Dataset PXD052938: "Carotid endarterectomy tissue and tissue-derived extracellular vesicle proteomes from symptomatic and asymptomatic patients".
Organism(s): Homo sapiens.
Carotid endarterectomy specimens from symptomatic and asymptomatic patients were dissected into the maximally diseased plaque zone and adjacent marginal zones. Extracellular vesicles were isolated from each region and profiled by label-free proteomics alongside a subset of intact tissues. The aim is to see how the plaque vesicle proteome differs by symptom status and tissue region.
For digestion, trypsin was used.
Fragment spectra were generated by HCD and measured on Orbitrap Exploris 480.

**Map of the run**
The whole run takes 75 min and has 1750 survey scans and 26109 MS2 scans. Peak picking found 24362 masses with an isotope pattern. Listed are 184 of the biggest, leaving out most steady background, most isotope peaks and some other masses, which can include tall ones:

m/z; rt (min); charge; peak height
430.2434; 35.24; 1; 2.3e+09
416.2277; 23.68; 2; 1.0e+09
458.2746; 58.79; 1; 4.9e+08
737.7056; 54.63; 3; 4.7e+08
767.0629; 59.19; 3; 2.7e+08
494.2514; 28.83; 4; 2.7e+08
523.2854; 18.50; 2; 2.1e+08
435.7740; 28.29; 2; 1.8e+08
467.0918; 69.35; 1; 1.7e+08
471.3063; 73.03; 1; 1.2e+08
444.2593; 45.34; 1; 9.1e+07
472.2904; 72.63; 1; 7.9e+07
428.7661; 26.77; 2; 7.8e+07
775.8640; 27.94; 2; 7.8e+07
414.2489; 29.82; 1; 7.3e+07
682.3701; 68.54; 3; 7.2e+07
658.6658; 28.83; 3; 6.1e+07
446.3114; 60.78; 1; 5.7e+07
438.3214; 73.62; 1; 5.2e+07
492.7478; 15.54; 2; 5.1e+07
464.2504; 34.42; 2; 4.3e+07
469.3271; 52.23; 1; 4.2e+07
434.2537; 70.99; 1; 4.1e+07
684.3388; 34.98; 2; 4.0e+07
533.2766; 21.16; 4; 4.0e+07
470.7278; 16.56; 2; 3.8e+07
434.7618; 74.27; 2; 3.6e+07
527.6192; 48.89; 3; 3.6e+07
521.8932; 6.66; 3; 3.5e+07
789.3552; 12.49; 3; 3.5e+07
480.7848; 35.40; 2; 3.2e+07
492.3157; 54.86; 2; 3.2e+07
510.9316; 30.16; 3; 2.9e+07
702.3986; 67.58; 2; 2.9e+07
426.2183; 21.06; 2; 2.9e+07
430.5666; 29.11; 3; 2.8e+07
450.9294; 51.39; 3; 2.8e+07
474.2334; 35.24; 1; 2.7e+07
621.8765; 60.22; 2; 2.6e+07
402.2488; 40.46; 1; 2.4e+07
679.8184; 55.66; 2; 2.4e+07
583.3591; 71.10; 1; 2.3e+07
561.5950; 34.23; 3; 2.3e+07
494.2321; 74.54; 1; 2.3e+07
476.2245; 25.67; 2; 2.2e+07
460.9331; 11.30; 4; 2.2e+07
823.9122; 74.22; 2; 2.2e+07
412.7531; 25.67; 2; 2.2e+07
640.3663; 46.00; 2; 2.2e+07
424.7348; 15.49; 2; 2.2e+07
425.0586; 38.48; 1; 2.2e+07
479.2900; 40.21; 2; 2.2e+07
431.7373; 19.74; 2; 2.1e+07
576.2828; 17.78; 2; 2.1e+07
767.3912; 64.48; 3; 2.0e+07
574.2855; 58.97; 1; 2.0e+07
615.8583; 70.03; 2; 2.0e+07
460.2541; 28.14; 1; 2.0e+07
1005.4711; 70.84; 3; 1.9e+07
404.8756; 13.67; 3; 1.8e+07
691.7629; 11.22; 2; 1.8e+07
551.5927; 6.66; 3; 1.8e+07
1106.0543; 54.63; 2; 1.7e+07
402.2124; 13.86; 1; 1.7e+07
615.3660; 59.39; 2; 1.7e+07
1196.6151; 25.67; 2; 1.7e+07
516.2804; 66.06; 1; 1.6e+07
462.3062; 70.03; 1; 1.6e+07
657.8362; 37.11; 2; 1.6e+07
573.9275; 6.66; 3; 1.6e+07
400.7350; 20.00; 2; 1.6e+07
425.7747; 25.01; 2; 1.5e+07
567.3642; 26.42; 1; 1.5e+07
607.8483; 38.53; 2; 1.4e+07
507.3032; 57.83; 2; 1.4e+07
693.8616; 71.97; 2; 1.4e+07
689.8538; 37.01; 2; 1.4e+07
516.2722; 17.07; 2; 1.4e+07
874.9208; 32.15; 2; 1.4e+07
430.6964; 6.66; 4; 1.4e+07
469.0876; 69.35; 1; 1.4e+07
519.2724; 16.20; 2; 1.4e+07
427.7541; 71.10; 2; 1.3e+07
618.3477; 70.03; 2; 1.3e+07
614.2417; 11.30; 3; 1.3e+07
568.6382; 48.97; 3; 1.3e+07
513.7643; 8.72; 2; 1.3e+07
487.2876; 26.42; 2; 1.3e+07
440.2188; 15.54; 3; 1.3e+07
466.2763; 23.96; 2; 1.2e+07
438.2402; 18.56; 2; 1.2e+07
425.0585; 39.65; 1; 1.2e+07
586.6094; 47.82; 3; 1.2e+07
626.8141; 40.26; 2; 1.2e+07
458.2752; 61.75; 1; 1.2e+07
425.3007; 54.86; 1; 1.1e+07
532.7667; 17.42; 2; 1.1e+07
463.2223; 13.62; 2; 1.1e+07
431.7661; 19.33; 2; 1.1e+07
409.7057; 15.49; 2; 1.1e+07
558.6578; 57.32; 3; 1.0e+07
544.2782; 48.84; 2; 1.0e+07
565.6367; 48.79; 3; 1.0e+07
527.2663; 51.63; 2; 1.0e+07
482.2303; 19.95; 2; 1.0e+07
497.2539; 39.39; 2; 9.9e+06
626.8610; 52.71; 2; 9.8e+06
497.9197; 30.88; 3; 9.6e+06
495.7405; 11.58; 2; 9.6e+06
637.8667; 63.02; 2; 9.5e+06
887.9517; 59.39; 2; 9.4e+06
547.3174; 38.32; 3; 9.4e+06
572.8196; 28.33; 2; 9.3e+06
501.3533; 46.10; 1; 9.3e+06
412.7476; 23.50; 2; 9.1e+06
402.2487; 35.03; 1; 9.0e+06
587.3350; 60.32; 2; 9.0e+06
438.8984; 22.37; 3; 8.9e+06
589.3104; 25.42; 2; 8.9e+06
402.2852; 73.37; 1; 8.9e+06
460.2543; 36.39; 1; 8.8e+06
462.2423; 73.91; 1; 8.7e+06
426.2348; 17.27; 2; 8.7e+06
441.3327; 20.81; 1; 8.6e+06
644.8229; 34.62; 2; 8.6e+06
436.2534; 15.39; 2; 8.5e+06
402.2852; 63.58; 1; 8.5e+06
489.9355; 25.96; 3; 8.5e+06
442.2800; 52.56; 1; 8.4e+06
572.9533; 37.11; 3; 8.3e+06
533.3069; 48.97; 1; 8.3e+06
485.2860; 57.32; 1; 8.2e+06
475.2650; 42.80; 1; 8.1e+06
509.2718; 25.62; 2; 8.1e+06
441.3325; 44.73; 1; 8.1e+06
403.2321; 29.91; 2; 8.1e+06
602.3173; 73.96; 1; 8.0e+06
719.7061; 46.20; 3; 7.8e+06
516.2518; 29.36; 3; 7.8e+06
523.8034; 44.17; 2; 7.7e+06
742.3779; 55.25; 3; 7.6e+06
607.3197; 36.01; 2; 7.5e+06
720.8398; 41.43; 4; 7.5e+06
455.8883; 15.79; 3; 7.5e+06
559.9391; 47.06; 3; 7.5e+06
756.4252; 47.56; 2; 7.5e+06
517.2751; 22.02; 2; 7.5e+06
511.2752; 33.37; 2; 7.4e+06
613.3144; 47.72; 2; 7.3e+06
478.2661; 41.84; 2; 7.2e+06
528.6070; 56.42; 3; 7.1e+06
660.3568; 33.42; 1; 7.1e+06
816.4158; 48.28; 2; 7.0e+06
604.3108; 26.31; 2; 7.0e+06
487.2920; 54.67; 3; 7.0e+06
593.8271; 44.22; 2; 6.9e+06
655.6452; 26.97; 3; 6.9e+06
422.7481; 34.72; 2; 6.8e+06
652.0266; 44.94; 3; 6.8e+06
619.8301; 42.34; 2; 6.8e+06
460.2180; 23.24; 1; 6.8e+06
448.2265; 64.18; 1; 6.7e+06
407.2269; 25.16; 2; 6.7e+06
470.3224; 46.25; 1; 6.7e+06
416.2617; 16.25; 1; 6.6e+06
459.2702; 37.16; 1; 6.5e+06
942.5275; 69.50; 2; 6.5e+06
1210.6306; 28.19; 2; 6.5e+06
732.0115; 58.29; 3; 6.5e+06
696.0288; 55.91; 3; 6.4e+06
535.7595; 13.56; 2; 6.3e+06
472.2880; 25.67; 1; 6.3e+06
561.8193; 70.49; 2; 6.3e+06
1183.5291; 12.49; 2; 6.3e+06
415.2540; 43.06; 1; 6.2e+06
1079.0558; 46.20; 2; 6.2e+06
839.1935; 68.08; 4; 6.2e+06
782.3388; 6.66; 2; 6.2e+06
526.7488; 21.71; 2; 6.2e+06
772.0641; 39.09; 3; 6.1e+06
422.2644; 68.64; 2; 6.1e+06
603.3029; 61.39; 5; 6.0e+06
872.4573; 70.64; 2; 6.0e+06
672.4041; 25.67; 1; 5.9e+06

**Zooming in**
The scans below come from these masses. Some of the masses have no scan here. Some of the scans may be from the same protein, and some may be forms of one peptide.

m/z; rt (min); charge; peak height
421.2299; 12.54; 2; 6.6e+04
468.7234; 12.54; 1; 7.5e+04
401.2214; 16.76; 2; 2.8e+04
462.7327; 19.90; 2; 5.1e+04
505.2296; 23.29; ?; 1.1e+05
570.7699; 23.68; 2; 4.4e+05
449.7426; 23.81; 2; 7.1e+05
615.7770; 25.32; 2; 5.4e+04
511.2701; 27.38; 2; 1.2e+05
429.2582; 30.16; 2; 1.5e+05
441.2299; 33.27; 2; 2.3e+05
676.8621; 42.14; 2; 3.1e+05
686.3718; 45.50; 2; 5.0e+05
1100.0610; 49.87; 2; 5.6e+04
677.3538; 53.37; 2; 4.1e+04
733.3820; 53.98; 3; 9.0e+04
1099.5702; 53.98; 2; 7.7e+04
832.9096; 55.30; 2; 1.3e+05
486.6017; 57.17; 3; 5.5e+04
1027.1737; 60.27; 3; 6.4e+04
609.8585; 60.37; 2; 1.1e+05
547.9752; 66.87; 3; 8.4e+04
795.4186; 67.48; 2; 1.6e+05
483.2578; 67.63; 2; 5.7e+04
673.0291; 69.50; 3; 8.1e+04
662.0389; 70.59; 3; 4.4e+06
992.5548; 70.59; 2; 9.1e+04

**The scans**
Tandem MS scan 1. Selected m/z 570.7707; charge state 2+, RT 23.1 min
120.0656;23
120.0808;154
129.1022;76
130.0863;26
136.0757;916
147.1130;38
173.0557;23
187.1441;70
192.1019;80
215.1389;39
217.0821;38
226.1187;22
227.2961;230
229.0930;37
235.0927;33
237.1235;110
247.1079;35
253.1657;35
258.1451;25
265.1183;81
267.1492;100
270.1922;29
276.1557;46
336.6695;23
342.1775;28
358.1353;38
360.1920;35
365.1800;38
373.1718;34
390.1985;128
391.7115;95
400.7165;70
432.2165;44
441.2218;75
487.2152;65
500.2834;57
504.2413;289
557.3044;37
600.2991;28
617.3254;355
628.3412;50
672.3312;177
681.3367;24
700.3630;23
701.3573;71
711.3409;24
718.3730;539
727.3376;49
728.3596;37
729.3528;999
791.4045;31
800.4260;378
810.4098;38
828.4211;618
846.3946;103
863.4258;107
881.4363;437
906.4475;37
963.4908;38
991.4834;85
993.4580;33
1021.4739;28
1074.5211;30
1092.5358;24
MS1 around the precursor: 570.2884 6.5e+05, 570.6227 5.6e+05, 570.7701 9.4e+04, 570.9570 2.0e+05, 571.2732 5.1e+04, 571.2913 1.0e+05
Marked peaks:
m/z 120.07: y1 +T
m/z 235.09: y2 +D
m/z 846.39: y7
m/z 993.46: y8 +F
m/z 681.34: b5
m/z 906.45: b7 +PQ
m/z 1021.47: b8 +D
m/z 217.08: y2-18
m/z 727.34: y6-18
m/z 267.15: a2
m/z 120.08: imm(F)
Assignment: FFTREPQDT
Confidence: likely, 80%
Protein: Clusterin (CLU, P10909), if the peptide is right

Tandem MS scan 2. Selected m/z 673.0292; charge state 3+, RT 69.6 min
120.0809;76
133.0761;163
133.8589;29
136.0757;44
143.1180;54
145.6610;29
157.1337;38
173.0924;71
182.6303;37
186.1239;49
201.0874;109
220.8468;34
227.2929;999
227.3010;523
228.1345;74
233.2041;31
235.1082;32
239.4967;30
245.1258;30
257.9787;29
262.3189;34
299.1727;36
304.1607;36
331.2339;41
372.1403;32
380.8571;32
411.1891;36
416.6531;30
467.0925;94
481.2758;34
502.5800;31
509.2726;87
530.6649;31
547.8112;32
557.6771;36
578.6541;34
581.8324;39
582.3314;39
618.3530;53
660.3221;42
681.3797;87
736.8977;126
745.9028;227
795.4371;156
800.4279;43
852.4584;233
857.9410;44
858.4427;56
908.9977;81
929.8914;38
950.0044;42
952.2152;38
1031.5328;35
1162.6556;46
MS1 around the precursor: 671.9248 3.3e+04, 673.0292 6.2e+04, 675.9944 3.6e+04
Marked peaks:
m/z 331.23: y3 +ALK
m/z 1162.66: y10
m/z 581.83: y10^2
m/z 681.38: y12^2 +QA
m/z 745.90: y13^2 +E
m/z 795.44: y14^2 +V
m/z 852.46: y15^2 +N
m/z 909.00: y16^2 +I
m/z 201.09: b2 +EA
m/z 736.90: y13-18^2
m/z 411.19: b4-17
m/z 509.27: b5-18
m/z 173.09: a2
m/z 299.17: internal AIN
m/z 120.08: imm(F)
m/z 582.33: y10^2 13C
Assignment: EAINVEQAFQTIARN[Deamidated]ALK
Confidence: likely, 80%
Other candidates: EAINVEQAFQ[Deamidated]TIARNALK (long shot, 10%)
Protein: Ras-related protein Rab-7a (RAB7A, P51149)

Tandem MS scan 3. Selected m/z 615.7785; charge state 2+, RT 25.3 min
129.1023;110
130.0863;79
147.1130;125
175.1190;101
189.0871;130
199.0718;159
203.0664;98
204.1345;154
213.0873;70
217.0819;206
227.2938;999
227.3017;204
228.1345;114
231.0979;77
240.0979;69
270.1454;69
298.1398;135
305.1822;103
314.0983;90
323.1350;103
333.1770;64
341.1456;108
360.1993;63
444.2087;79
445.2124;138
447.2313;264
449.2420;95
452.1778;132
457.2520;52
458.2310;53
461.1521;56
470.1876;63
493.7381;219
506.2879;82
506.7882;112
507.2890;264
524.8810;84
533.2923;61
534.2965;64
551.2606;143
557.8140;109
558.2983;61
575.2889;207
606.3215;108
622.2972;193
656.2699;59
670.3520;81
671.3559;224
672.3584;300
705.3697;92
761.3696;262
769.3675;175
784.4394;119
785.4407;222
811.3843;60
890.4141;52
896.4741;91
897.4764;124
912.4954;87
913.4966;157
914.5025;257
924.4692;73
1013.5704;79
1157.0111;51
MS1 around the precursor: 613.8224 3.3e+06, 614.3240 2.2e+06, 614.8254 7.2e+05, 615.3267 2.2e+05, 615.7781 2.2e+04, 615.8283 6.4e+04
Marked peaks:
m/z 175.12: y1 +R
m/z 360.20: y3 +GQ
m/z 447.23: y4 +S
m/z 575.29: y5 +Q
m/z 761.37: y6 +W
m/z 890.41: y7 +E
m/z 240.10: b2 +[Gln->pyro-Glu]-QQ
m/z 341.15: b3 +T
m/z 470.19: b4 +E
m/z 656.27: b5 +W
m/z 551.26: y9-18^2
m/z 323.14: b3-18
m/z 452.18: b4-18
Assignment: [Gln->pyro-Glu]-QQTEWQSGQR
Confidence: near certain, 99%
Protein: Apolipoprotein E (APOE, P02649)

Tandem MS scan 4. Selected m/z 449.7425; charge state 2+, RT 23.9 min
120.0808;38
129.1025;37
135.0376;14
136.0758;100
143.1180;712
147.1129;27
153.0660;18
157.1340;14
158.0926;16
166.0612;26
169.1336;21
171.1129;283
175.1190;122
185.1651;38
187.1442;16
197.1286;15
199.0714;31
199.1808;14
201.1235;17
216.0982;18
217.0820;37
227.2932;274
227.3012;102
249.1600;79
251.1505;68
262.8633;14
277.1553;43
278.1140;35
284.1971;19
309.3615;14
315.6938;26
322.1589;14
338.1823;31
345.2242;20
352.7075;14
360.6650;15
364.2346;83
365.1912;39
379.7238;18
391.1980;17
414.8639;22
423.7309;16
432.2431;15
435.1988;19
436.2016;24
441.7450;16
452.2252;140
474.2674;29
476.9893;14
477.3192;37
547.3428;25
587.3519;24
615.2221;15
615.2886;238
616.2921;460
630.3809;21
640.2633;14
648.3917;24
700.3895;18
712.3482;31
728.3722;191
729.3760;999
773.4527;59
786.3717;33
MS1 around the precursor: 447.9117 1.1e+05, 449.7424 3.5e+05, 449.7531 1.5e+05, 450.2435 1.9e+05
Marked peaks:
m/z 175.12: y1 +R
m/z 338.18: y2 +Y
m/z 452.23: y3 +N
m/z 615.29: y4 +Y
m/z 728.37: y5 +L
m/z 171.11: b2 +AV
m/z 284.20: b3 +L
m/z 158.09: y1-17
m/z 435.20: y3-17
m/z 143.12: a2
m/z 391.20: internal LYN
m/z 136.08: imm(Y)
Assignment: AVLYNYR
Confidence: near certain, 99%
Protein: Complement C3 (C3, P01024)

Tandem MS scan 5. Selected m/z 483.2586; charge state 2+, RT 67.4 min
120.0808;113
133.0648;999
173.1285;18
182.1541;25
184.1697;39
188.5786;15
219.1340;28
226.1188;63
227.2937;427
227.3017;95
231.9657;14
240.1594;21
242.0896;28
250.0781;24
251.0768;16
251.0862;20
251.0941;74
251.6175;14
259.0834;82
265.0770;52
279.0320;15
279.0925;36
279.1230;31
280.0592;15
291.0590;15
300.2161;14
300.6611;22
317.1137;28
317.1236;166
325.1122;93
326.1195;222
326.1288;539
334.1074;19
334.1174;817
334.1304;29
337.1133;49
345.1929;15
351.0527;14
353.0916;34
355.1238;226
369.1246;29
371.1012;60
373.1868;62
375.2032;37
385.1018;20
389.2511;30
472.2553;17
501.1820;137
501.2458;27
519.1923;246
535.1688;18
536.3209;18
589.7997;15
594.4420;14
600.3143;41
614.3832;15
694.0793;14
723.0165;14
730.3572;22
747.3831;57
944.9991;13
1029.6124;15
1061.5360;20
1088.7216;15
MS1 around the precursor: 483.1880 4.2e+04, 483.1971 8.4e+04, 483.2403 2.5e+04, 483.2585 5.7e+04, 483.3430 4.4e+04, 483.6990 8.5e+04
Marked peaks:
m/z 219.13: y2 +IS
m/z 375.20: b3 +QFV
m/z 472.26: b4 +P
m/z 600.31: b5 +Q
m/z 747.38: b6 +F
m/z 730.36: b6-17
m/z 120.08: imm(F)
Assignment: QFVPQFIS
Confidence: toss-up, 40%
Protein: Collagen alpha-2(VI) chain (COL6A2, P12110), if the peptide is right

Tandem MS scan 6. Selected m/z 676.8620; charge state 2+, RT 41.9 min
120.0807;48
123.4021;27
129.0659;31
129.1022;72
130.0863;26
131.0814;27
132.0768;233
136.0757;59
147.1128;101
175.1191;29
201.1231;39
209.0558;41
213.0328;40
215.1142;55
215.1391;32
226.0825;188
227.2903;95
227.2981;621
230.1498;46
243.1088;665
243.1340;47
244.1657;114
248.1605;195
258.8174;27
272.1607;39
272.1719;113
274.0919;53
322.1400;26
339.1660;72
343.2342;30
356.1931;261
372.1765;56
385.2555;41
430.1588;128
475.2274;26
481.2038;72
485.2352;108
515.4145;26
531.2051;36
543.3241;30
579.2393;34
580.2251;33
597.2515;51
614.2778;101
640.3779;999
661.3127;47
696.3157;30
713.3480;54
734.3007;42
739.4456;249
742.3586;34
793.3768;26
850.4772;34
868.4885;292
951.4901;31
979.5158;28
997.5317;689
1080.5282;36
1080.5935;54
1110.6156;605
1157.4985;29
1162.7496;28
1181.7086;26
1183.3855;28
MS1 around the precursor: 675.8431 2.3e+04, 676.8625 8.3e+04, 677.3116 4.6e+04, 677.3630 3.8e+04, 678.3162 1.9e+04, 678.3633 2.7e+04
Marked peaks:
m/z 175.12: y1 +R
m/z 272.17: y2 +P
m/z 385.26: y3 +L
m/z 543.32: y5 +SA
m/z 640.38: y6 +P
m/z 739.45: y7 +V
m/z 868.49: y8 +E
m/z 997.53: y9 +E
m/z 1110.62: y10 +L
m/z 243.11: b2 +NQ
m/z 356.19: b3 +L
m/z 485.24: b4 +E
m/z 614.28: b5 +E
m/z 713.35: b6 +V
m/z 850.48: y8-18
m/z 979.52: y9-18
m/z 226.08: b2-17
m/z 339.17: b3-17
m/z 597.25: b5-17
m/z 696.32: b6-17
m/z 793.38: b7-17
m/z 215.11: a2
m/z 215.14: internal LE-28
m/z 243.13: internal LE
m/z 272.16: internal SAL
m/z 372.18: internal LEE
Assignment: NQLEEVPSALPR
Confidence: near certain, 99%
Protein: Prolargin (PRELP, P51888)

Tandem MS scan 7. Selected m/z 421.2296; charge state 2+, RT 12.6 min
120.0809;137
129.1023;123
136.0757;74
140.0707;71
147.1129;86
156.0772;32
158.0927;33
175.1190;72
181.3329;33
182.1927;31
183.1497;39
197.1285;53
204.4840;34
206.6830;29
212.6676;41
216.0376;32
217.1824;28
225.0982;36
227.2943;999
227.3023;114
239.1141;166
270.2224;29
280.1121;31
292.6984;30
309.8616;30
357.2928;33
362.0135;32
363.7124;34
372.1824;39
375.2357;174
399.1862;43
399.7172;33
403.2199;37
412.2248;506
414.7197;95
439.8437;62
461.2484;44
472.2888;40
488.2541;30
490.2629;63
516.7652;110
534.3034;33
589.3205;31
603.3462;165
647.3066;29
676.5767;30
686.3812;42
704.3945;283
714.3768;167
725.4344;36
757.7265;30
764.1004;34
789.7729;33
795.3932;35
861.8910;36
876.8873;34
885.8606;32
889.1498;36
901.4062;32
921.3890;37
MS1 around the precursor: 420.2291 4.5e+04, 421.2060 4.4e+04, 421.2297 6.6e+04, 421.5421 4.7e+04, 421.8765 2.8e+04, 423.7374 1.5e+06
Marked peaks:
m/z 175.12: y1 +R
m/z 375.24: y3 +LS
m/z 490.26: y4 +D
m/z 603.35: y5 +L
m/z 704.39: y6 +T
m/z 239.11: b2 +HT
m/z 158.09: y1-17
m/z 686.38: y6-18
m/z 412.22: prec-18^2
Assignment: HTLDLSR
Confidence: near certain, 99%
Protein: Galectin-3-binding protein (LGALS3BP, Q08380)

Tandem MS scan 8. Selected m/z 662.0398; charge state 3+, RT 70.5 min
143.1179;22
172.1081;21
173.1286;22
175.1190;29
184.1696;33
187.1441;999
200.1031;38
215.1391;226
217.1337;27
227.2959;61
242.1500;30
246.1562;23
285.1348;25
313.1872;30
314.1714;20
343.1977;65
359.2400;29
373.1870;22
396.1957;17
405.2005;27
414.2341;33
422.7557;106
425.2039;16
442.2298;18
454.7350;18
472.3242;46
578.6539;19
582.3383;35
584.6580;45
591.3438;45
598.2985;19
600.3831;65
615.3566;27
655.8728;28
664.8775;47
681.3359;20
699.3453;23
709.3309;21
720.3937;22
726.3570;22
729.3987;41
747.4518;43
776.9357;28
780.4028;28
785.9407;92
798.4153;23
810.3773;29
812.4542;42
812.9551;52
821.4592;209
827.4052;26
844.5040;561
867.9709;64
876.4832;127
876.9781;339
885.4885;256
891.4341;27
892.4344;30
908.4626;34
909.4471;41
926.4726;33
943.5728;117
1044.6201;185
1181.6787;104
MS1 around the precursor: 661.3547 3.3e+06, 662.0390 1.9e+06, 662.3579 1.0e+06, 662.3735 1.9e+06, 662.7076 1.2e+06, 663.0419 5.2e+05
Marked peaks:
m/z 175.12: y1 +R
m/z 246.16: y2 +A
m/z 359.24: y3 +L
m/z 472.32: y4 +L
m/z 600.38: y5 +Q
m/z 747.45: y6 +F
m/z 844.50: y7 +P
m/z 422.76: y7^2
m/z 943.57: y8 +V
m/z 1044.62: y9 +T
m/z 1181.68: y10 +H
m/z 591.34: y10^2
m/z 664.88: y11^2 +F
m/z 729.40: y12^2 +E
m/z 785.94: y13^2 +L
m/z 821.46: y14^2 +A
m/z 885.49: y15^2 +Q
m/z 215.14: b2 +TL
m/z 343.20: b3 +Q
m/z 414.23: b4 +A
m/z 582.34: y10-18^2
m/z 655.87: y11-18^2
m/z 720.39: y12-18^2
m/z 776.94: y13-18^2
m/z 812.45: y14-18^2
m/z 876.48: y15-18^2
m/z 876.98: y15-17^2
m/z 187.14: a2
m/z 172.11: internal QA-28
m/z 200.10: internal QA
m/z 242.15: internal LQ
m/z 285.13: internal FH
m/z 313.19: internal LQA
m/z 314.17: internal ALE
m/z 373.19: internal PFQ
m/z 442.23: internal QALE
m/z 812.96: y14-18^2 13C
Assignment: TLQALEFHTVPFQLLAR
Confidence: near certain, 99%
Protein: Galectin-3-binding protein (LGALS3BP, Q08380)

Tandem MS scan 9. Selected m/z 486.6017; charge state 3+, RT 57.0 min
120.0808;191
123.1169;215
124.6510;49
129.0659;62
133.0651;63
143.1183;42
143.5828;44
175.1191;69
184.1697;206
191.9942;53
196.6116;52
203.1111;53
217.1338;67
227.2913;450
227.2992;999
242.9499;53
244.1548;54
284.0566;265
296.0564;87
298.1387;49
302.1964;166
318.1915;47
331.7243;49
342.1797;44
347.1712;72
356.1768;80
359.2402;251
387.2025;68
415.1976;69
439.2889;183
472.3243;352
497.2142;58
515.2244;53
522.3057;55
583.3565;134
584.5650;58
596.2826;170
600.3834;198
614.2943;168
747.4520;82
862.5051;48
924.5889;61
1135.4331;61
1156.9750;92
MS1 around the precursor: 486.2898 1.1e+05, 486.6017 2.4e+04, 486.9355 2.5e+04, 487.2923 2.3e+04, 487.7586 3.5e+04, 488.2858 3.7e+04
Against scan 8, the neutral mass is about 526.31 Da lighter. Recurring here: scan 8's y1, y3, y4, y5 and y6.
Marked peaks:
m/z 175.12: y1 +R
m/z 359.24: y3 +LA
m/z 472.32: y4 +L
m/z 600.38: y5 +Q
m/z 747.45: y6 +F
m/z 515.22: b4
m/z 614.29: b5 +V
m/z 356.18: b6^2 +P
m/z 583.36: y5-17
m/z 497.21: b4-18
m/z 596.28: b5-18
m/z 347.17: b6-18^2
m/z 120.08: imm(F)
Assignment: EFHTVPFQLLAR
Confidence: near certain, 99%
Protein: Galectin-3-binding protein (LGALS3BP, Q08380)

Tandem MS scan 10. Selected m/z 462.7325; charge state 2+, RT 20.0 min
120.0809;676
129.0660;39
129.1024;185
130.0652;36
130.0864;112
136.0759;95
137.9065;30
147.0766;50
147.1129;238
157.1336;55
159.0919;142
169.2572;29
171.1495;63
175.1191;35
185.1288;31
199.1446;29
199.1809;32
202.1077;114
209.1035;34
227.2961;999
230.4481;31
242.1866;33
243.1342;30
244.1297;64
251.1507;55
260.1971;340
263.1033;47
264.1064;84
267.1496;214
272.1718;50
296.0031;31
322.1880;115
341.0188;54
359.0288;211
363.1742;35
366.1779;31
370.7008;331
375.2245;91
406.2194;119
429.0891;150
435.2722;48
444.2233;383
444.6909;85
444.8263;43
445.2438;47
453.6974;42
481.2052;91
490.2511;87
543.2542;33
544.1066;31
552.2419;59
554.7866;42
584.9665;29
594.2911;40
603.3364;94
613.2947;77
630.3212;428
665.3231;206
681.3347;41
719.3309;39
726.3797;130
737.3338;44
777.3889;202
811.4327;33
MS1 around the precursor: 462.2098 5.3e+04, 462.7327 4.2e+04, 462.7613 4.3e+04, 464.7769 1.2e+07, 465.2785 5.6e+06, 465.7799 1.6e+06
Marked peaks:
m/z 147.08: y1 +Q
m/z 244.13: y2 +P
m/z 630.32: y5 +TRE
m/z 777.39: y6 +F
m/z 681.33: b5
m/z 129.07: y1-18
m/z 613.29: y5-17
m/z 267.15: a2
m/z 120.08: imm(F)
Assignment: FFTREPQ
Confidence: toss-up, 40%
Protein: Clusterin (CLU, P10909), if the peptide is right

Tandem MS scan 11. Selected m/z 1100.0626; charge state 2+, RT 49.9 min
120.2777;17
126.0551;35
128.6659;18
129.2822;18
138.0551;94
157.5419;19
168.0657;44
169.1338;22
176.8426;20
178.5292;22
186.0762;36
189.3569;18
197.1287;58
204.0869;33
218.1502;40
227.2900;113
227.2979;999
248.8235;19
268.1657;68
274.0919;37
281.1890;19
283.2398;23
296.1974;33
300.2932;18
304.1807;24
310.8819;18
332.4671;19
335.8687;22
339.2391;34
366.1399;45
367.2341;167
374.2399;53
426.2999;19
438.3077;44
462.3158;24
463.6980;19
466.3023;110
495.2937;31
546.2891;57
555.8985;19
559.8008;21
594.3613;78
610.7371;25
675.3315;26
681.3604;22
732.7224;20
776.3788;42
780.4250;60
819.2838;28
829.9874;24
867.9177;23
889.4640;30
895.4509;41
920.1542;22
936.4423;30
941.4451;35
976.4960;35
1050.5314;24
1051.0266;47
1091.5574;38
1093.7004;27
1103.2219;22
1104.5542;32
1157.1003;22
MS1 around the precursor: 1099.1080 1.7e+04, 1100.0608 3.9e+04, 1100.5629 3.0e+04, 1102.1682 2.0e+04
Marked peaks:
m/z 218.15: y2 +AK
m/z 374.24: y4 +GV
m/z 546.29: y6 +GD
m/z 675.33: y7 +Q[Deamidated]
m/z 776.38: y8 +T
m/z 889.46: y9 +L
m/z 976.50: y10 +S
m/z 1104.55: y11 +Q
m/z 1050.53: y21^2
m/z 197.13: b2 +VP
m/z 296.20: b3 +V
m/z 367.23: b4 +A
m/z 466.30: b5 +V
m/z 594.36: b6 +Q
m/z 780.43: b8 +GE
m/z 895.45: b9 +D
m/z 169.13: a2
m/z 339.24: a4
m/z 438.31: a5
m/z 1091.56: prec-17^2
m/z 268.17: internal PVA
m/z 495.29: internal PVAVQ
m/z 1051.03: y21^2 13C
Assignment: VPVAVQGEDTVQSLTQ[Deamidated]GDGVAK
Confidence: near certain, 99%
Protein: Complement C3 (C3, P01024)

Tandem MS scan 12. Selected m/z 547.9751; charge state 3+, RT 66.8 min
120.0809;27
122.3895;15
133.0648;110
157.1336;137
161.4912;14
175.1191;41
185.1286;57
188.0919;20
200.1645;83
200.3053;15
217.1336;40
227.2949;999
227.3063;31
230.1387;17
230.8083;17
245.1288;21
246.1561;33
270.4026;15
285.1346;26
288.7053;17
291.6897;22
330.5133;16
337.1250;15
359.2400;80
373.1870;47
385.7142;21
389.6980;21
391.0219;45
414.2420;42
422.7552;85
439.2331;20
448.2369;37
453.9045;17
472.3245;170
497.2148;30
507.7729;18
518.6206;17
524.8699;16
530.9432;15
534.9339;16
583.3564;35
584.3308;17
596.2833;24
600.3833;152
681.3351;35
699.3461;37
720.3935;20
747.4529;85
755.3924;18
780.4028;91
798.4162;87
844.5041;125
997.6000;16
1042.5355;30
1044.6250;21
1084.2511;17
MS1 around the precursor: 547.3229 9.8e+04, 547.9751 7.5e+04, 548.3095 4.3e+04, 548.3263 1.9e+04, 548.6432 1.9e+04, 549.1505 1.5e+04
Compared with scan 9, the neutral mass is about 184.12 Da heavier. The peaks in common include that scan's y1, y3, y4, y5 and y6. Moved by the same mass, divided by the ion's charge: that scan's b4 to 699.35 (b6 here), b5 to 798.42 (b7 here), b6^2 to 448.24 (b8^2 here).
Marked peaks:
m/z 175.12: y1 +R
m/z 246.16: y2 +A
m/z 359.24: y3 +L
m/z 472.32: y4 +L
m/z 600.38: y5 +Q
m/z 747.45: y6 +F
m/z 844.50: y7 +P
m/z 422.76: y7^2
m/z 1044.63: y9 +TV
m/z 185.13: b2 +AL
m/z 699.35: b6
m/z 798.42: b7 +V
m/z 448.24: b8^2 +P
m/z 1042.54: b9 +F
m/z 583.36: y5-17
m/z 414.24: y7-17^2
m/z 720.39: y12-18^2
m/z 681.34: b6-18
m/z 780.40: b7-18
m/z 439.23: b8-18^2
m/z 157.13: a2
m/z 217.13: internal PF-28
m/z 245.13: internal PF
m/z 285.13: internal FH
m/z 373.19: internal PFQ
m/z 120.08: imm(F)
Assignment: ALEFHTVPFQLLAR
Confidence: near certain, 99%
Protein: Galectin-3-binding protein (LGALS3BP, Q08380)

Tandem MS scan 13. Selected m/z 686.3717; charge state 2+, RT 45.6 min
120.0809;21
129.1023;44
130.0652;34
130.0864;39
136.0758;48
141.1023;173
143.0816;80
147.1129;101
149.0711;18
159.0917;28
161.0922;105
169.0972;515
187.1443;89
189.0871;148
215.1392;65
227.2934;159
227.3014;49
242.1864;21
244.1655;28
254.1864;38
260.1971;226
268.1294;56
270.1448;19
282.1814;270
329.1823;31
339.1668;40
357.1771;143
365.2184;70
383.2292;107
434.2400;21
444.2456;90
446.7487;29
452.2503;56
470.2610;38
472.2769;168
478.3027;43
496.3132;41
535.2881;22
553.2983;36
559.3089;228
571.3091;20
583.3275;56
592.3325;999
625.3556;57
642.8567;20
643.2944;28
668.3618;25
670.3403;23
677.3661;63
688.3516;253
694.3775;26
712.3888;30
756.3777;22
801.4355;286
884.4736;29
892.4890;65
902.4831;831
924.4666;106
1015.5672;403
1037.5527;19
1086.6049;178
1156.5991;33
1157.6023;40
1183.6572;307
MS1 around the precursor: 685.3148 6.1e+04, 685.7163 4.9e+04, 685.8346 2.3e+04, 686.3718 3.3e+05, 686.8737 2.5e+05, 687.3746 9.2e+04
Marked peaks:
m/z 147.11: y1 +K
m/z 260.20: y2 +I
m/z 472.28: y4 +PD
m/z 559.31: y5 +S
m/z 688.35: y6 +E
m/z 801.44: y7 +L
m/z 902.48: y8 +T
m/z 1015.57: y9 +I
m/z 1086.60: y10 +A
m/z 1183.66: y11 +P
m/z 592.33: y11^2
m/z 642.86: y12^2 +T
m/z 189.09: b2 +ST
m/z 357.18: b4 +PA
m/z 470.26: b5 +I
m/z 571.31: b6 +T
m/z 129.10: y1-18
m/z 130.09: y1-17
m/z 242.19: y2-18
m/z 670.34: y6-18
m/z 884.47: y8-18
m/z 535.29: y10-17^2
m/z 583.33: y11-18^2
m/z 268.13: b3-18
m/z 339.17: b4-18
m/z 452.25: b5-18
m/z 553.30: b6-18
m/z 161.09: a2
m/z 329.18: a4
m/z 677.37: prec-18^2
m/z 141.10: internal PA-28
m/z 169.10: internal PA
m/z 187.14: internal IT-28
m/z 215.14: internal IT
m/z 270.14: internal TPA
m/z 282.18: internal PAI
m/z 383.23: internal TPAI
m/z 496.31: internal PAITL
m/z 625.36: internal PAITLE
Assignment: STPAITLESPDIK
Confidence: near certain, 99%
Protein: NADH-cytochrome b5 reductase 3 (CYB5R3, P00387)

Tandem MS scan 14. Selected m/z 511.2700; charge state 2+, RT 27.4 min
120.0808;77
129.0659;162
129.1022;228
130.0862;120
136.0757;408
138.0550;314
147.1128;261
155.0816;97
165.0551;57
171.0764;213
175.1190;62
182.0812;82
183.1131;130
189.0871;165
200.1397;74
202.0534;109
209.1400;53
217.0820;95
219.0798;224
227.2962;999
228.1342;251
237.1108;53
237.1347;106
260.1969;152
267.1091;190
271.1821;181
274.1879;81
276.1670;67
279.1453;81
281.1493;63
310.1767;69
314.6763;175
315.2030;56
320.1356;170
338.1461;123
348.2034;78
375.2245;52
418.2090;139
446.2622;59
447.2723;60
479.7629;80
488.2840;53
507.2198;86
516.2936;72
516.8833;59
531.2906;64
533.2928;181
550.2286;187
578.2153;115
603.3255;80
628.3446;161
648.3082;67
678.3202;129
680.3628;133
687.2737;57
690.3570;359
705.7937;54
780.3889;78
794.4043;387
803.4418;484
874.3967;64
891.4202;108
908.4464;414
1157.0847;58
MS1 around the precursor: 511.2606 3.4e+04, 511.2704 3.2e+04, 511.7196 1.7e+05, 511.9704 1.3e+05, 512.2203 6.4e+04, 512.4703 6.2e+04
Marked peaks:
m/z 147.11: y1 +K
m/z 260.20: y2 +I
m/z 375.22: y3 +D
m/z 446.26: y4 +A
m/z 533.29: y5 +S
m/z 680.36: y6 +F
m/z 794.40: y7 +N
m/z 908.45: y8 +N
m/z 228.13: b2 +IN
m/z 129.10: y1-18
m/z 130.09: y1-17
m/z 891.42: y8-17
m/z 200.14: a2
m/z 120.08: imm(F)
Assignment: INNFSADIK
Confidence: near certain, 99%
Protein: Plastin-3 (PLS3, P13797)

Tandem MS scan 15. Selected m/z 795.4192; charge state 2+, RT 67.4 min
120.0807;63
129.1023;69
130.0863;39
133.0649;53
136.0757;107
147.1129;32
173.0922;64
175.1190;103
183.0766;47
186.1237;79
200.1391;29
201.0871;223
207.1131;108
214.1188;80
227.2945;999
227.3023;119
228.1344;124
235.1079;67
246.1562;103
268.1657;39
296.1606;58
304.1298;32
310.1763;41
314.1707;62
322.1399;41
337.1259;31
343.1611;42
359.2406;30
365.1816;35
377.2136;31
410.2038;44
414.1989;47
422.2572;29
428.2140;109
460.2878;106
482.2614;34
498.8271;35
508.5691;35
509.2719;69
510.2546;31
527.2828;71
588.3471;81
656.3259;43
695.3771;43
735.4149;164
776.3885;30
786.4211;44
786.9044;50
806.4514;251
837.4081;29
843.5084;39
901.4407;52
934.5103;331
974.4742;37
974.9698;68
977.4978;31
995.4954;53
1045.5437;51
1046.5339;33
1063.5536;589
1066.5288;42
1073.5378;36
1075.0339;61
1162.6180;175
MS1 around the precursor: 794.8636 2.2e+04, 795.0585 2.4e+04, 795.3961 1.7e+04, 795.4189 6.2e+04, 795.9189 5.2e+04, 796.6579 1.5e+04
Marked peaks:
m/z 175.12: y1 +R
m/z 246.16: y2 +A
m/z 359.24: y3 +I
m/z 460.29: y4 +T
m/z 588.35: y5 +Q
m/z 735.41: y6 +F
m/z 806.45: y7 +A
m/z 934.51: y8 +Q
m/z 1063.55: y9 +E
m/z 1162.62: y10 +V
m/z 695.38: y12^2 +IN
m/z 201.09: b2 +EA
m/z 314.17: b3 +I
m/z 428.21: b4 +N
m/z 527.28: b5 +V
m/z 656.33: b6 +E
m/z 1045.54: y9-18
m/z 1046.53: y9-17
m/z 183.08: b2-18
m/z 296.16: b3-18
m/z 410.20: b4-18
m/z 509.27: b5-18
m/z 510.25: b5-17
m/z 837.41: b8-18
m/z 173.09: a2
m/z 786.90: prec-17^2
m/z 186.12: internal NV-28
m/z 200.14: internal IN-28
m/z 214.12: internal NV
m/z 228.13: internal IN
m/z 343.16: internal NVE
m/z 120.08: imm(F)
Assignment: EAINVEQAFQTIAR
Confidence: near certain, 99%
Protein: Ras-related protein Rab-7a (RAB7A, P51149)

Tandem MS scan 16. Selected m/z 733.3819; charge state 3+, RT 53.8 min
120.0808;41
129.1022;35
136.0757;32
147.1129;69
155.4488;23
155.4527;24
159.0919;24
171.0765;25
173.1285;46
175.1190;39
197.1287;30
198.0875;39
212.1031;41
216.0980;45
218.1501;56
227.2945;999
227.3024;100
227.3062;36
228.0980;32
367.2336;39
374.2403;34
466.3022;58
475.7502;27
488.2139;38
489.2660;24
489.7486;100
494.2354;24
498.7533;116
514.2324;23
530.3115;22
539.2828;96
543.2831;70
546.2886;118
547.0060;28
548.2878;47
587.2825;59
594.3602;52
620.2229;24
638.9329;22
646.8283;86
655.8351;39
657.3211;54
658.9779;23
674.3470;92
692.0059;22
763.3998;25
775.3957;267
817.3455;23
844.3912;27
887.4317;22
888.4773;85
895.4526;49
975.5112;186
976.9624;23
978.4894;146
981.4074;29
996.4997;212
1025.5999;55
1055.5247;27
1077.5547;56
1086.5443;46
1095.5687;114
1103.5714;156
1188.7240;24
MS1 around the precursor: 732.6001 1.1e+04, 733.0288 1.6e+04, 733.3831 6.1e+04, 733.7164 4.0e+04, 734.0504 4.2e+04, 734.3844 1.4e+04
Compared with scan 11, the neutral mass is about 0.99 Da lighter. Recurring here: that scan's b2, b4, b5, b6, b9, y2, y4 and y6. Shifted by that mass: scan 11's y7 to 674.35, y8 to 775.40, y9 to 888.48, y10 to 975.51, y11 to 1103.57.
Marked peaks:
m/z 147.11: y1 +K
m/z 218.15: y2 +A
m/z 374.24: y4 +GV
m/z 489.27: y5 +D
m/z 546.29: y6 +G
m/z 674.35: y7 +Q
m/z 775.40: y8 +T
m/z 888.48: y9 +L
m/z 975.51: y10 +S
m/z 1103.57: y11 +Q
m/z 197.13: b2 +VP
m/z 367.23: b4 +VA
m/z 466.30: b5 +V
m/z 594.36: b6 +Q
m/z 895.45: b9 +GED
m/z 996.50: b10 +T
m/z 1095.57: b11 +V
m/z 129.10: y1-18
m/z 657.32: y7-17
m/z 1086.54: y11-17
m/z 543.28: y11-18^2
m/z 763.40: b8-17
m/z 978.49: b10-18
m/z 1077.55: b11-18
m/z 198.09: internal QS-18
m/z 216.10: internal QS
Assignment: VPVAVQGEDTVQSLTQGDGVAK
Confidence: near certain, 99%
Protein: Complement C3 (C3, P01024)

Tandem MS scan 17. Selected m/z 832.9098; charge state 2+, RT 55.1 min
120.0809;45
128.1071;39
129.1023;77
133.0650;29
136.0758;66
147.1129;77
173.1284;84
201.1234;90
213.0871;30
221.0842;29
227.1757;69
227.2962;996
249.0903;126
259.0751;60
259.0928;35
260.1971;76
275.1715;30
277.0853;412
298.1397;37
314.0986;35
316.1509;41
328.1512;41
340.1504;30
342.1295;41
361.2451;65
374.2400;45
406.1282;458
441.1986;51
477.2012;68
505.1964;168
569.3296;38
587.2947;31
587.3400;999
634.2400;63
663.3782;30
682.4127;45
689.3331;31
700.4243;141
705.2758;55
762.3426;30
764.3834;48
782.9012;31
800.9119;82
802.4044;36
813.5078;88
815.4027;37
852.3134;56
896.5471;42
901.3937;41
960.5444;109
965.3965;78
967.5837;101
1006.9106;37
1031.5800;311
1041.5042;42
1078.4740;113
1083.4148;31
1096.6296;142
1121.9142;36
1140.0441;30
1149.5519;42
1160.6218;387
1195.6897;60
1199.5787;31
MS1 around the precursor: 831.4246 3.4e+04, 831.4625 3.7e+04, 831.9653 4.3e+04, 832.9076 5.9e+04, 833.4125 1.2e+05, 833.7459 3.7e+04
Marked peaks:
m/z 147.11: y1 +K
m/z 260.20: y2 +L
m/z 361.25: y3 +T
m/z 587.34: y5 +PE
m/z 700.42: y6 +L
m/z 813.51: y7 +L
m/z 960.54: y8 +M[Oxidation]
m/z 1031.58: y9 +A
m/z 1160.62: y10 +E
m/z 277.09: b2 +M[Oxidation]E
m/z 406.13: b3 +E
m/z 505.20: b4 +V
m/z 634.24: b5 +E
m/z 705.28: b6 +A
m/z 852.31: b7 +M[Oxidation]
m/z 965.40: b8 +L
m/z 1078.47: b9 +L
m/z 129.10: y1-18
m/z 569.33: y5-18
m/z 682.41: y6-18
m/z 896.55: y8-64
m/z 967.58: y9-64
m/z 1096.63: y10-64
m/z 1195.69: y11-64
m/z 213.09: b2-64
m/z 259.08: b2-18
m/z 342.13: b3-64
m/z 441.20: b4-64
m/z 901.39: b8-64
m/z 249.09: a2
m/z 477.20: a4
m/z 800.91: prec-64^2
m/z 227.18: internal LL
m/z 259.09: internal EE
m/z 328.15: internal PET
Assignment: M[Oxidation]EEVEAM[Oxidation]LLPETLK
Confidence: near certain, 99%
Protein: Alpha-1-antichymotrypsin (SERPINA3, P01011)

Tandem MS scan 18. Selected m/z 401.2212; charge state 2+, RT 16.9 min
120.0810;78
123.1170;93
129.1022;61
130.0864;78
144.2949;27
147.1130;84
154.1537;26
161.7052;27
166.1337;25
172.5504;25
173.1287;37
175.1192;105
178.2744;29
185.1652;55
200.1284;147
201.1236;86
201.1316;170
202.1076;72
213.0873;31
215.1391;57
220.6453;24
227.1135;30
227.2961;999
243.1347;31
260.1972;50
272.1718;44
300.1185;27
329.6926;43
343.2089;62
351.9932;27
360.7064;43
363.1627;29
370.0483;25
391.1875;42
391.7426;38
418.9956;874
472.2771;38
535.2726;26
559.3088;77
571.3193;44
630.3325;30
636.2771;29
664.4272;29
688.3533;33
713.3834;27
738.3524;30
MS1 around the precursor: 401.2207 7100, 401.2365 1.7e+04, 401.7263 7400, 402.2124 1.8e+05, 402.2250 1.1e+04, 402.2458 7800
Against scan 13, the neutral mass is about 570.30 Da lighter. Shared peaks include that scan's y1, y2, y4, y5 and y6.
Marked peaks:
m/z 147.11: y1 +K
m/z 260.20: y2 +I
m/z 472.28: y4 +PD
m/z 559.31: y5 +S
m/z 688.35: y6 +E
m/z 243.13: b2 +LE
m/z 129.10: y1-18
m/z 130.09: y1-17
m/z 215.14: a2
Assignment: LESPDIK
Confidence: likely, 80%
Protein: NADH-cytochrome b5 reductase 3 (CYB5R3, P00387), if the peptide is right

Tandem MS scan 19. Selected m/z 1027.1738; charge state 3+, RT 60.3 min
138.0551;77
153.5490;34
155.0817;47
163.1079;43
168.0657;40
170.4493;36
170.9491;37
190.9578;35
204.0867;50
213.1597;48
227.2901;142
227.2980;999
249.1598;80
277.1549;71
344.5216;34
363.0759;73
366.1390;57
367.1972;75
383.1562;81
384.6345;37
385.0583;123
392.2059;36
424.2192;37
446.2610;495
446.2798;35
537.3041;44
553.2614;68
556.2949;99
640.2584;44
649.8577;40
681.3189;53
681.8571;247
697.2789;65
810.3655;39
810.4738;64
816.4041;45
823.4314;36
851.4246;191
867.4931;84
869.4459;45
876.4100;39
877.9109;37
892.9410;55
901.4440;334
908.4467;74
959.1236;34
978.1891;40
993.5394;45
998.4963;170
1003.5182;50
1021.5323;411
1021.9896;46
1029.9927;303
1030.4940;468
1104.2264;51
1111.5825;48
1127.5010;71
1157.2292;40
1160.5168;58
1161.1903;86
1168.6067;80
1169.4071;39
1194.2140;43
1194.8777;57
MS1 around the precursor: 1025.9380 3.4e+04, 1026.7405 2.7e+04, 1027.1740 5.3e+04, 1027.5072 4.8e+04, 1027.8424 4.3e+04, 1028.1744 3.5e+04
Marked peaks:
m/z 810.47: y8
m/z 867.49: y9 +G
m/z 1111.58: y11 +PM[Oxidation]
m/z 556.29: y11^2
m/z 1168.61: y12 +G
m/z 681.86: y14^2 +PP
m/z 816.40: y17^2 +PDG
m/z 901.44: y19^2 +P[Oxidation]G
m/z 1029.99: y22^2 +P[Oxidation]GS
m/z 537.30: b6
m/z 851.42: b9 +GEQ
m/z 908.45: b10 +G
m/z 1021.53: b11 +L
m/z 649.86: y14-64^2
m/z 869.45: y19-64^2
m/z 1003.52: b11-18
m/z 823.43: a9
m/z 993.54: a11
m/z 367.20: internal P[Oxidation]GPV
m/z 383.16: internal P[Oxidation]GPD
m/z 424.22: internal P[Oxidation]GPVG
m/z 553.26: internal P[Oxidation]GPVGE
m/z 1030.49: y22^2 13C
Assignment: GIP[Oxidation]GPVGEQGLP[Oxidation]GSP[Oxidation]GPDGPPGPM[Oxidation]GPP[Oxidation]GLP[Oxidation]GLK
Confidence: long shot, 35%
Protein: Collagen alpha-1(V) chain (COL5A1, P20908), if the peptide is right

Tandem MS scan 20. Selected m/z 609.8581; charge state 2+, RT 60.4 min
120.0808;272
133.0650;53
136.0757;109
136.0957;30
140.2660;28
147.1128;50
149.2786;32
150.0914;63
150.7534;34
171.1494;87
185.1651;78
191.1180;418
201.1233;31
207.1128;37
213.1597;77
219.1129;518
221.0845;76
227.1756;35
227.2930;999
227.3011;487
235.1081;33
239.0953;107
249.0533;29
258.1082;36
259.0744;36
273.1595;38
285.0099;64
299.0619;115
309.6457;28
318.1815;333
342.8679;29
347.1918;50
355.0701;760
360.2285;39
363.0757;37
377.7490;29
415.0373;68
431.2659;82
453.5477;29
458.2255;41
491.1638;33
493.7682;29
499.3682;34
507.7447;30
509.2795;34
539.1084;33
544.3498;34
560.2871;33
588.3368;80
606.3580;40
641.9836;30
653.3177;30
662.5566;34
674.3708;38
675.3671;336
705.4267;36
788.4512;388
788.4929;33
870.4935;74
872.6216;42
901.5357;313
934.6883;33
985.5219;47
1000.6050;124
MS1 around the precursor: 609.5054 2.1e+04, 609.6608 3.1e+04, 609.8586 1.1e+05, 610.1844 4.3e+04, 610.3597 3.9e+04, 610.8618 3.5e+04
Marked peaks:
m/z 147.11: y1 +K
m/z 347.19: y3 +EA
m/z 588.34: y5 +LQ
m/z 675.37: y6 +S
m/z 788.45: y7 +I
m/z 901.54: y8 +L
m/z 1000.61: y9 +V
m/z 219.11: b2 +AF
m/z 318.18: b3 +V
m/z 431.27: b4 +L
m/z 544.35: b5 +I
m/z 201.12: y2-17
m/z 458.23: y4-17
m/z 191.12: a2
m/z 185.17: internal VL-28
m/z 213.16: internal VL
m/z 227.18: internal LI
m/z 258.11: internal QE
m/z 360.23: internal FVL
m/z 120.08: imm(F)
Assignment: AFVLISLQEAK
Confidence: near certain, 99%
Protein: Complement C3 (C3, P01024)

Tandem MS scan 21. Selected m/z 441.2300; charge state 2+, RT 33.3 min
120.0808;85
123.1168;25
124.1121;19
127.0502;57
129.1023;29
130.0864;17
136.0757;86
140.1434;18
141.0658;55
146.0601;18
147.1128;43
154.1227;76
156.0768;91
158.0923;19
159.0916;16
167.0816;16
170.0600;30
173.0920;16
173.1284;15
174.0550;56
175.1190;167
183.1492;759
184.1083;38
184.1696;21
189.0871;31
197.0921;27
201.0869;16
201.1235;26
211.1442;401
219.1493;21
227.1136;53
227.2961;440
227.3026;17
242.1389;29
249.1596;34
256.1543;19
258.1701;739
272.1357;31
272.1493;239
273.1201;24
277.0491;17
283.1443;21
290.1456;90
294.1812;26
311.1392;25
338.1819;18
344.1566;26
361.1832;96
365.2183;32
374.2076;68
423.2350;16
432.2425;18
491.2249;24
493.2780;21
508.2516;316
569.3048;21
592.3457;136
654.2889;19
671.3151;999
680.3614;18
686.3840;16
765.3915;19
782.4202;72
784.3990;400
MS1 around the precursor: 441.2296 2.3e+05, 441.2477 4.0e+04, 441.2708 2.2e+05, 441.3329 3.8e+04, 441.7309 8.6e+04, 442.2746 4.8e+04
Marked peaks:
m/z 175.12: y1 +R
m/z 290.15: y2 +D
m/z 361.18: y3 +A
m/z 508.25: y4 +F
m/z 671.32: y5 +Y
m/z 784.40: y6 +L
m/z 211.14: b2 +PL
m/z 374.21: b3 +Y
m/z 158.09: y1-17
m/z 272.14: y2-18
m/z 273.12: y2-17
m/z 344.16: y3-17
m/z 491.22: y4-17
m/z 654.29: y5-17
m/z 183.15: a2
m/z 283.14: internal YF-28
m/z 311.14: internal YF
m/z 120.08: imm(F)
m/z 136.08: imm(Y)
Assignment: PLYFADR
Confidence: very likely, 90%
Protein: Annexin A2 (ANXA2, P07355)

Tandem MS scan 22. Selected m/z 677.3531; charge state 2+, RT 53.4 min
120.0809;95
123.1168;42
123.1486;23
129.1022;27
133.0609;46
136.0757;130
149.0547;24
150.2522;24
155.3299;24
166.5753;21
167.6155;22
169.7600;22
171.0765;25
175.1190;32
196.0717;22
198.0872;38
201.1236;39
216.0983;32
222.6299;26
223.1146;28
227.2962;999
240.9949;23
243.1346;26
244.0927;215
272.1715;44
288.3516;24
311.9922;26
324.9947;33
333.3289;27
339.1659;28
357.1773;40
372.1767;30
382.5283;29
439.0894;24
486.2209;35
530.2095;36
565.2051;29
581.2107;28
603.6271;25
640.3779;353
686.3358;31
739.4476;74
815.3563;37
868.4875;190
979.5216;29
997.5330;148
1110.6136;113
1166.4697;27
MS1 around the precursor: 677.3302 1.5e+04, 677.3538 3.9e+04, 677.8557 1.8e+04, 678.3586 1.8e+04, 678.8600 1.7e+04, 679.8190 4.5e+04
Relative to scan 6, the neutral mass is about 0.98 Da heavier. Shared peaks include scan 6's y1, y2, y6, y7, y8, y9 and y10. Moved by the same mass: scan 6's b2 to 244.09, b3 to 357.18, b4 to 486.22.
Marked peaks:
m/z 175.12: y1 +R
m/z 272.17: y2 +P
m/z 640.38: y6
m/z 739.45: y7 +V
m/z 868.49: y8 +E
m/z 997.53: y9 +E
m/z 1110.61: y10 +L
m/z 244.09: b2 +N[Deamidated]Q
m/z 357.18: b3 +L
m/z 486.22: b4 +E
m/z 979.52: y9-18
m/z 339.17: b3-18
m/z 216.10: a2
m/z 372.18: internal LEE
Assignment: N[Deamidated]QLEEVPSALPR
Confidence: toss-up, 55%
Other candidates: NQ[Deamidated]LEEVPSALPR (toss-up, 45%)
Protein: Prolargin (PRELP, P51888)

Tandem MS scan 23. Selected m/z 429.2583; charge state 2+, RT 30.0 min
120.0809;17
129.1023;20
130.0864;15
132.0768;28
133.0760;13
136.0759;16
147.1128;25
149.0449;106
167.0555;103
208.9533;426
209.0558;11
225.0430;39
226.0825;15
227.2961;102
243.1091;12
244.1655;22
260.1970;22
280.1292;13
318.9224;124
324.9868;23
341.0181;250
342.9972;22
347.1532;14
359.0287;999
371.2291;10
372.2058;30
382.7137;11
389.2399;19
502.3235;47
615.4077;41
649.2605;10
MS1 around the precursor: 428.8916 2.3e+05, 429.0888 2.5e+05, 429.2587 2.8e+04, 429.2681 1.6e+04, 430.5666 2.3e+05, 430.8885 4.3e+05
Marked peaks:
m/z 147.11: y1 +K
m/z 260.20: y2 +L
m/z 389.24: y3 +E
m/z 502.32: y4 +I
m/z 615.41: y5 +L
m/z 243.11: b2 +NQ
m/z 129.10: y1-18
m/z 130.09: y1-17
m/z 371.23: y3-18
m/z 226.08: b2-17
Assignment: NQLIELK
Confidence: very likely, 90%
Protein: Procollagen C-endopeptidase enhancer 2 (PCOLCE2, Q9UKZ9)

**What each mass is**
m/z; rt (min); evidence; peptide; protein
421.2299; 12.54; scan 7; HTLDLSR; LGALS3BP
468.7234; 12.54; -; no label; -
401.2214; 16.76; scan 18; LESPDIK (uncertain); CYB5R3, if the peptide is right
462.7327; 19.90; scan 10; FFTREPQ (only a guess); CLU, if the peptide is right
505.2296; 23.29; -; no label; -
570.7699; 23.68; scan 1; FFTREPQDT (uncertain); CLU, if the peptide is right
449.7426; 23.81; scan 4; AVLYNYR; C3
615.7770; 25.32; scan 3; [Gln->pyro-Glu]-QQTEWQSGQR; APOE
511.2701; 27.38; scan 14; INNFSADIK; PLS3
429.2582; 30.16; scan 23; NQLIELK; PCOLCE2
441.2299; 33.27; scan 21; PLYFADR; ANXA2
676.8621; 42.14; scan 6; NQLEEVPSALPR; PRELP
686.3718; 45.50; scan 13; STPAITLESPDIK; CYB5R3
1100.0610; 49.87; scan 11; VPVAVQGEDTVQSLTQ[Deamidated]GDGVAK; C3
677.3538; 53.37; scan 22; N[Deamidated]QLEEVPSALPR (site uncertain); PRELP
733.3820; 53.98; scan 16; VPVAVQGEDTVQSLTQGDGVAK; C3
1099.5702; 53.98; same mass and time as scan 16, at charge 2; VPVAVQGEDTVQSLTQGDGVAK; C3
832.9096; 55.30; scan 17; M[Oxidation]EEVEAM[Oxidation]LLPETLK; SERPINA3
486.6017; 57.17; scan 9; EFHTVPFQLLAR; LGALS3BP
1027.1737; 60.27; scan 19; GIP[Oxidation]GPVGEQGLP[Oxidation]GSP[Oxidation]GPDGPPGPM[Oxidation]GPP[Oxidation]GLP[Oxidation]GLK (only a guess); COL5A1, if the peptide is right
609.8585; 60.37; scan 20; AFVLISLQEAK; C3
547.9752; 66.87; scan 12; ALEFHTVPFQLLAR; LGALS3BP
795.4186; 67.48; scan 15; EAINVEQAFQTIAR; RAB7A
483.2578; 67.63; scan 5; QFVPQFIS (only a guess); COL6A2, if the peptide is right
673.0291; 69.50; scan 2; EAINVEQAFQTIARN[Deamidated]ALK (site uncertain); RAB7A
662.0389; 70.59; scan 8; TLQALEFHTVPFQLLAR; LGALS3BP
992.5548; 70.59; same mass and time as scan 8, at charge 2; TLQALEFHTVPFQLLAR; LGALS3BP

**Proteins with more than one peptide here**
- Scans 2 and 15: 2 peptides of Ras-related protein Rab-7a (RAB7A, P51149). These scans cover residues 158-175 of its 207 residues.
- Scans 4, 11, 16 and 20: 3 peptides of Complement C3 (C3, P01024). These scans cover residues 387-408, 849-855 and 1145-1155 of its 1663 residues.
- Scans 7, 8, 9 and 12: 4 peptides of Galectin-3-binding protein (LGALS3BP, Q08380). These scans cover residues 131-137 and 377-393 of its 585 residues.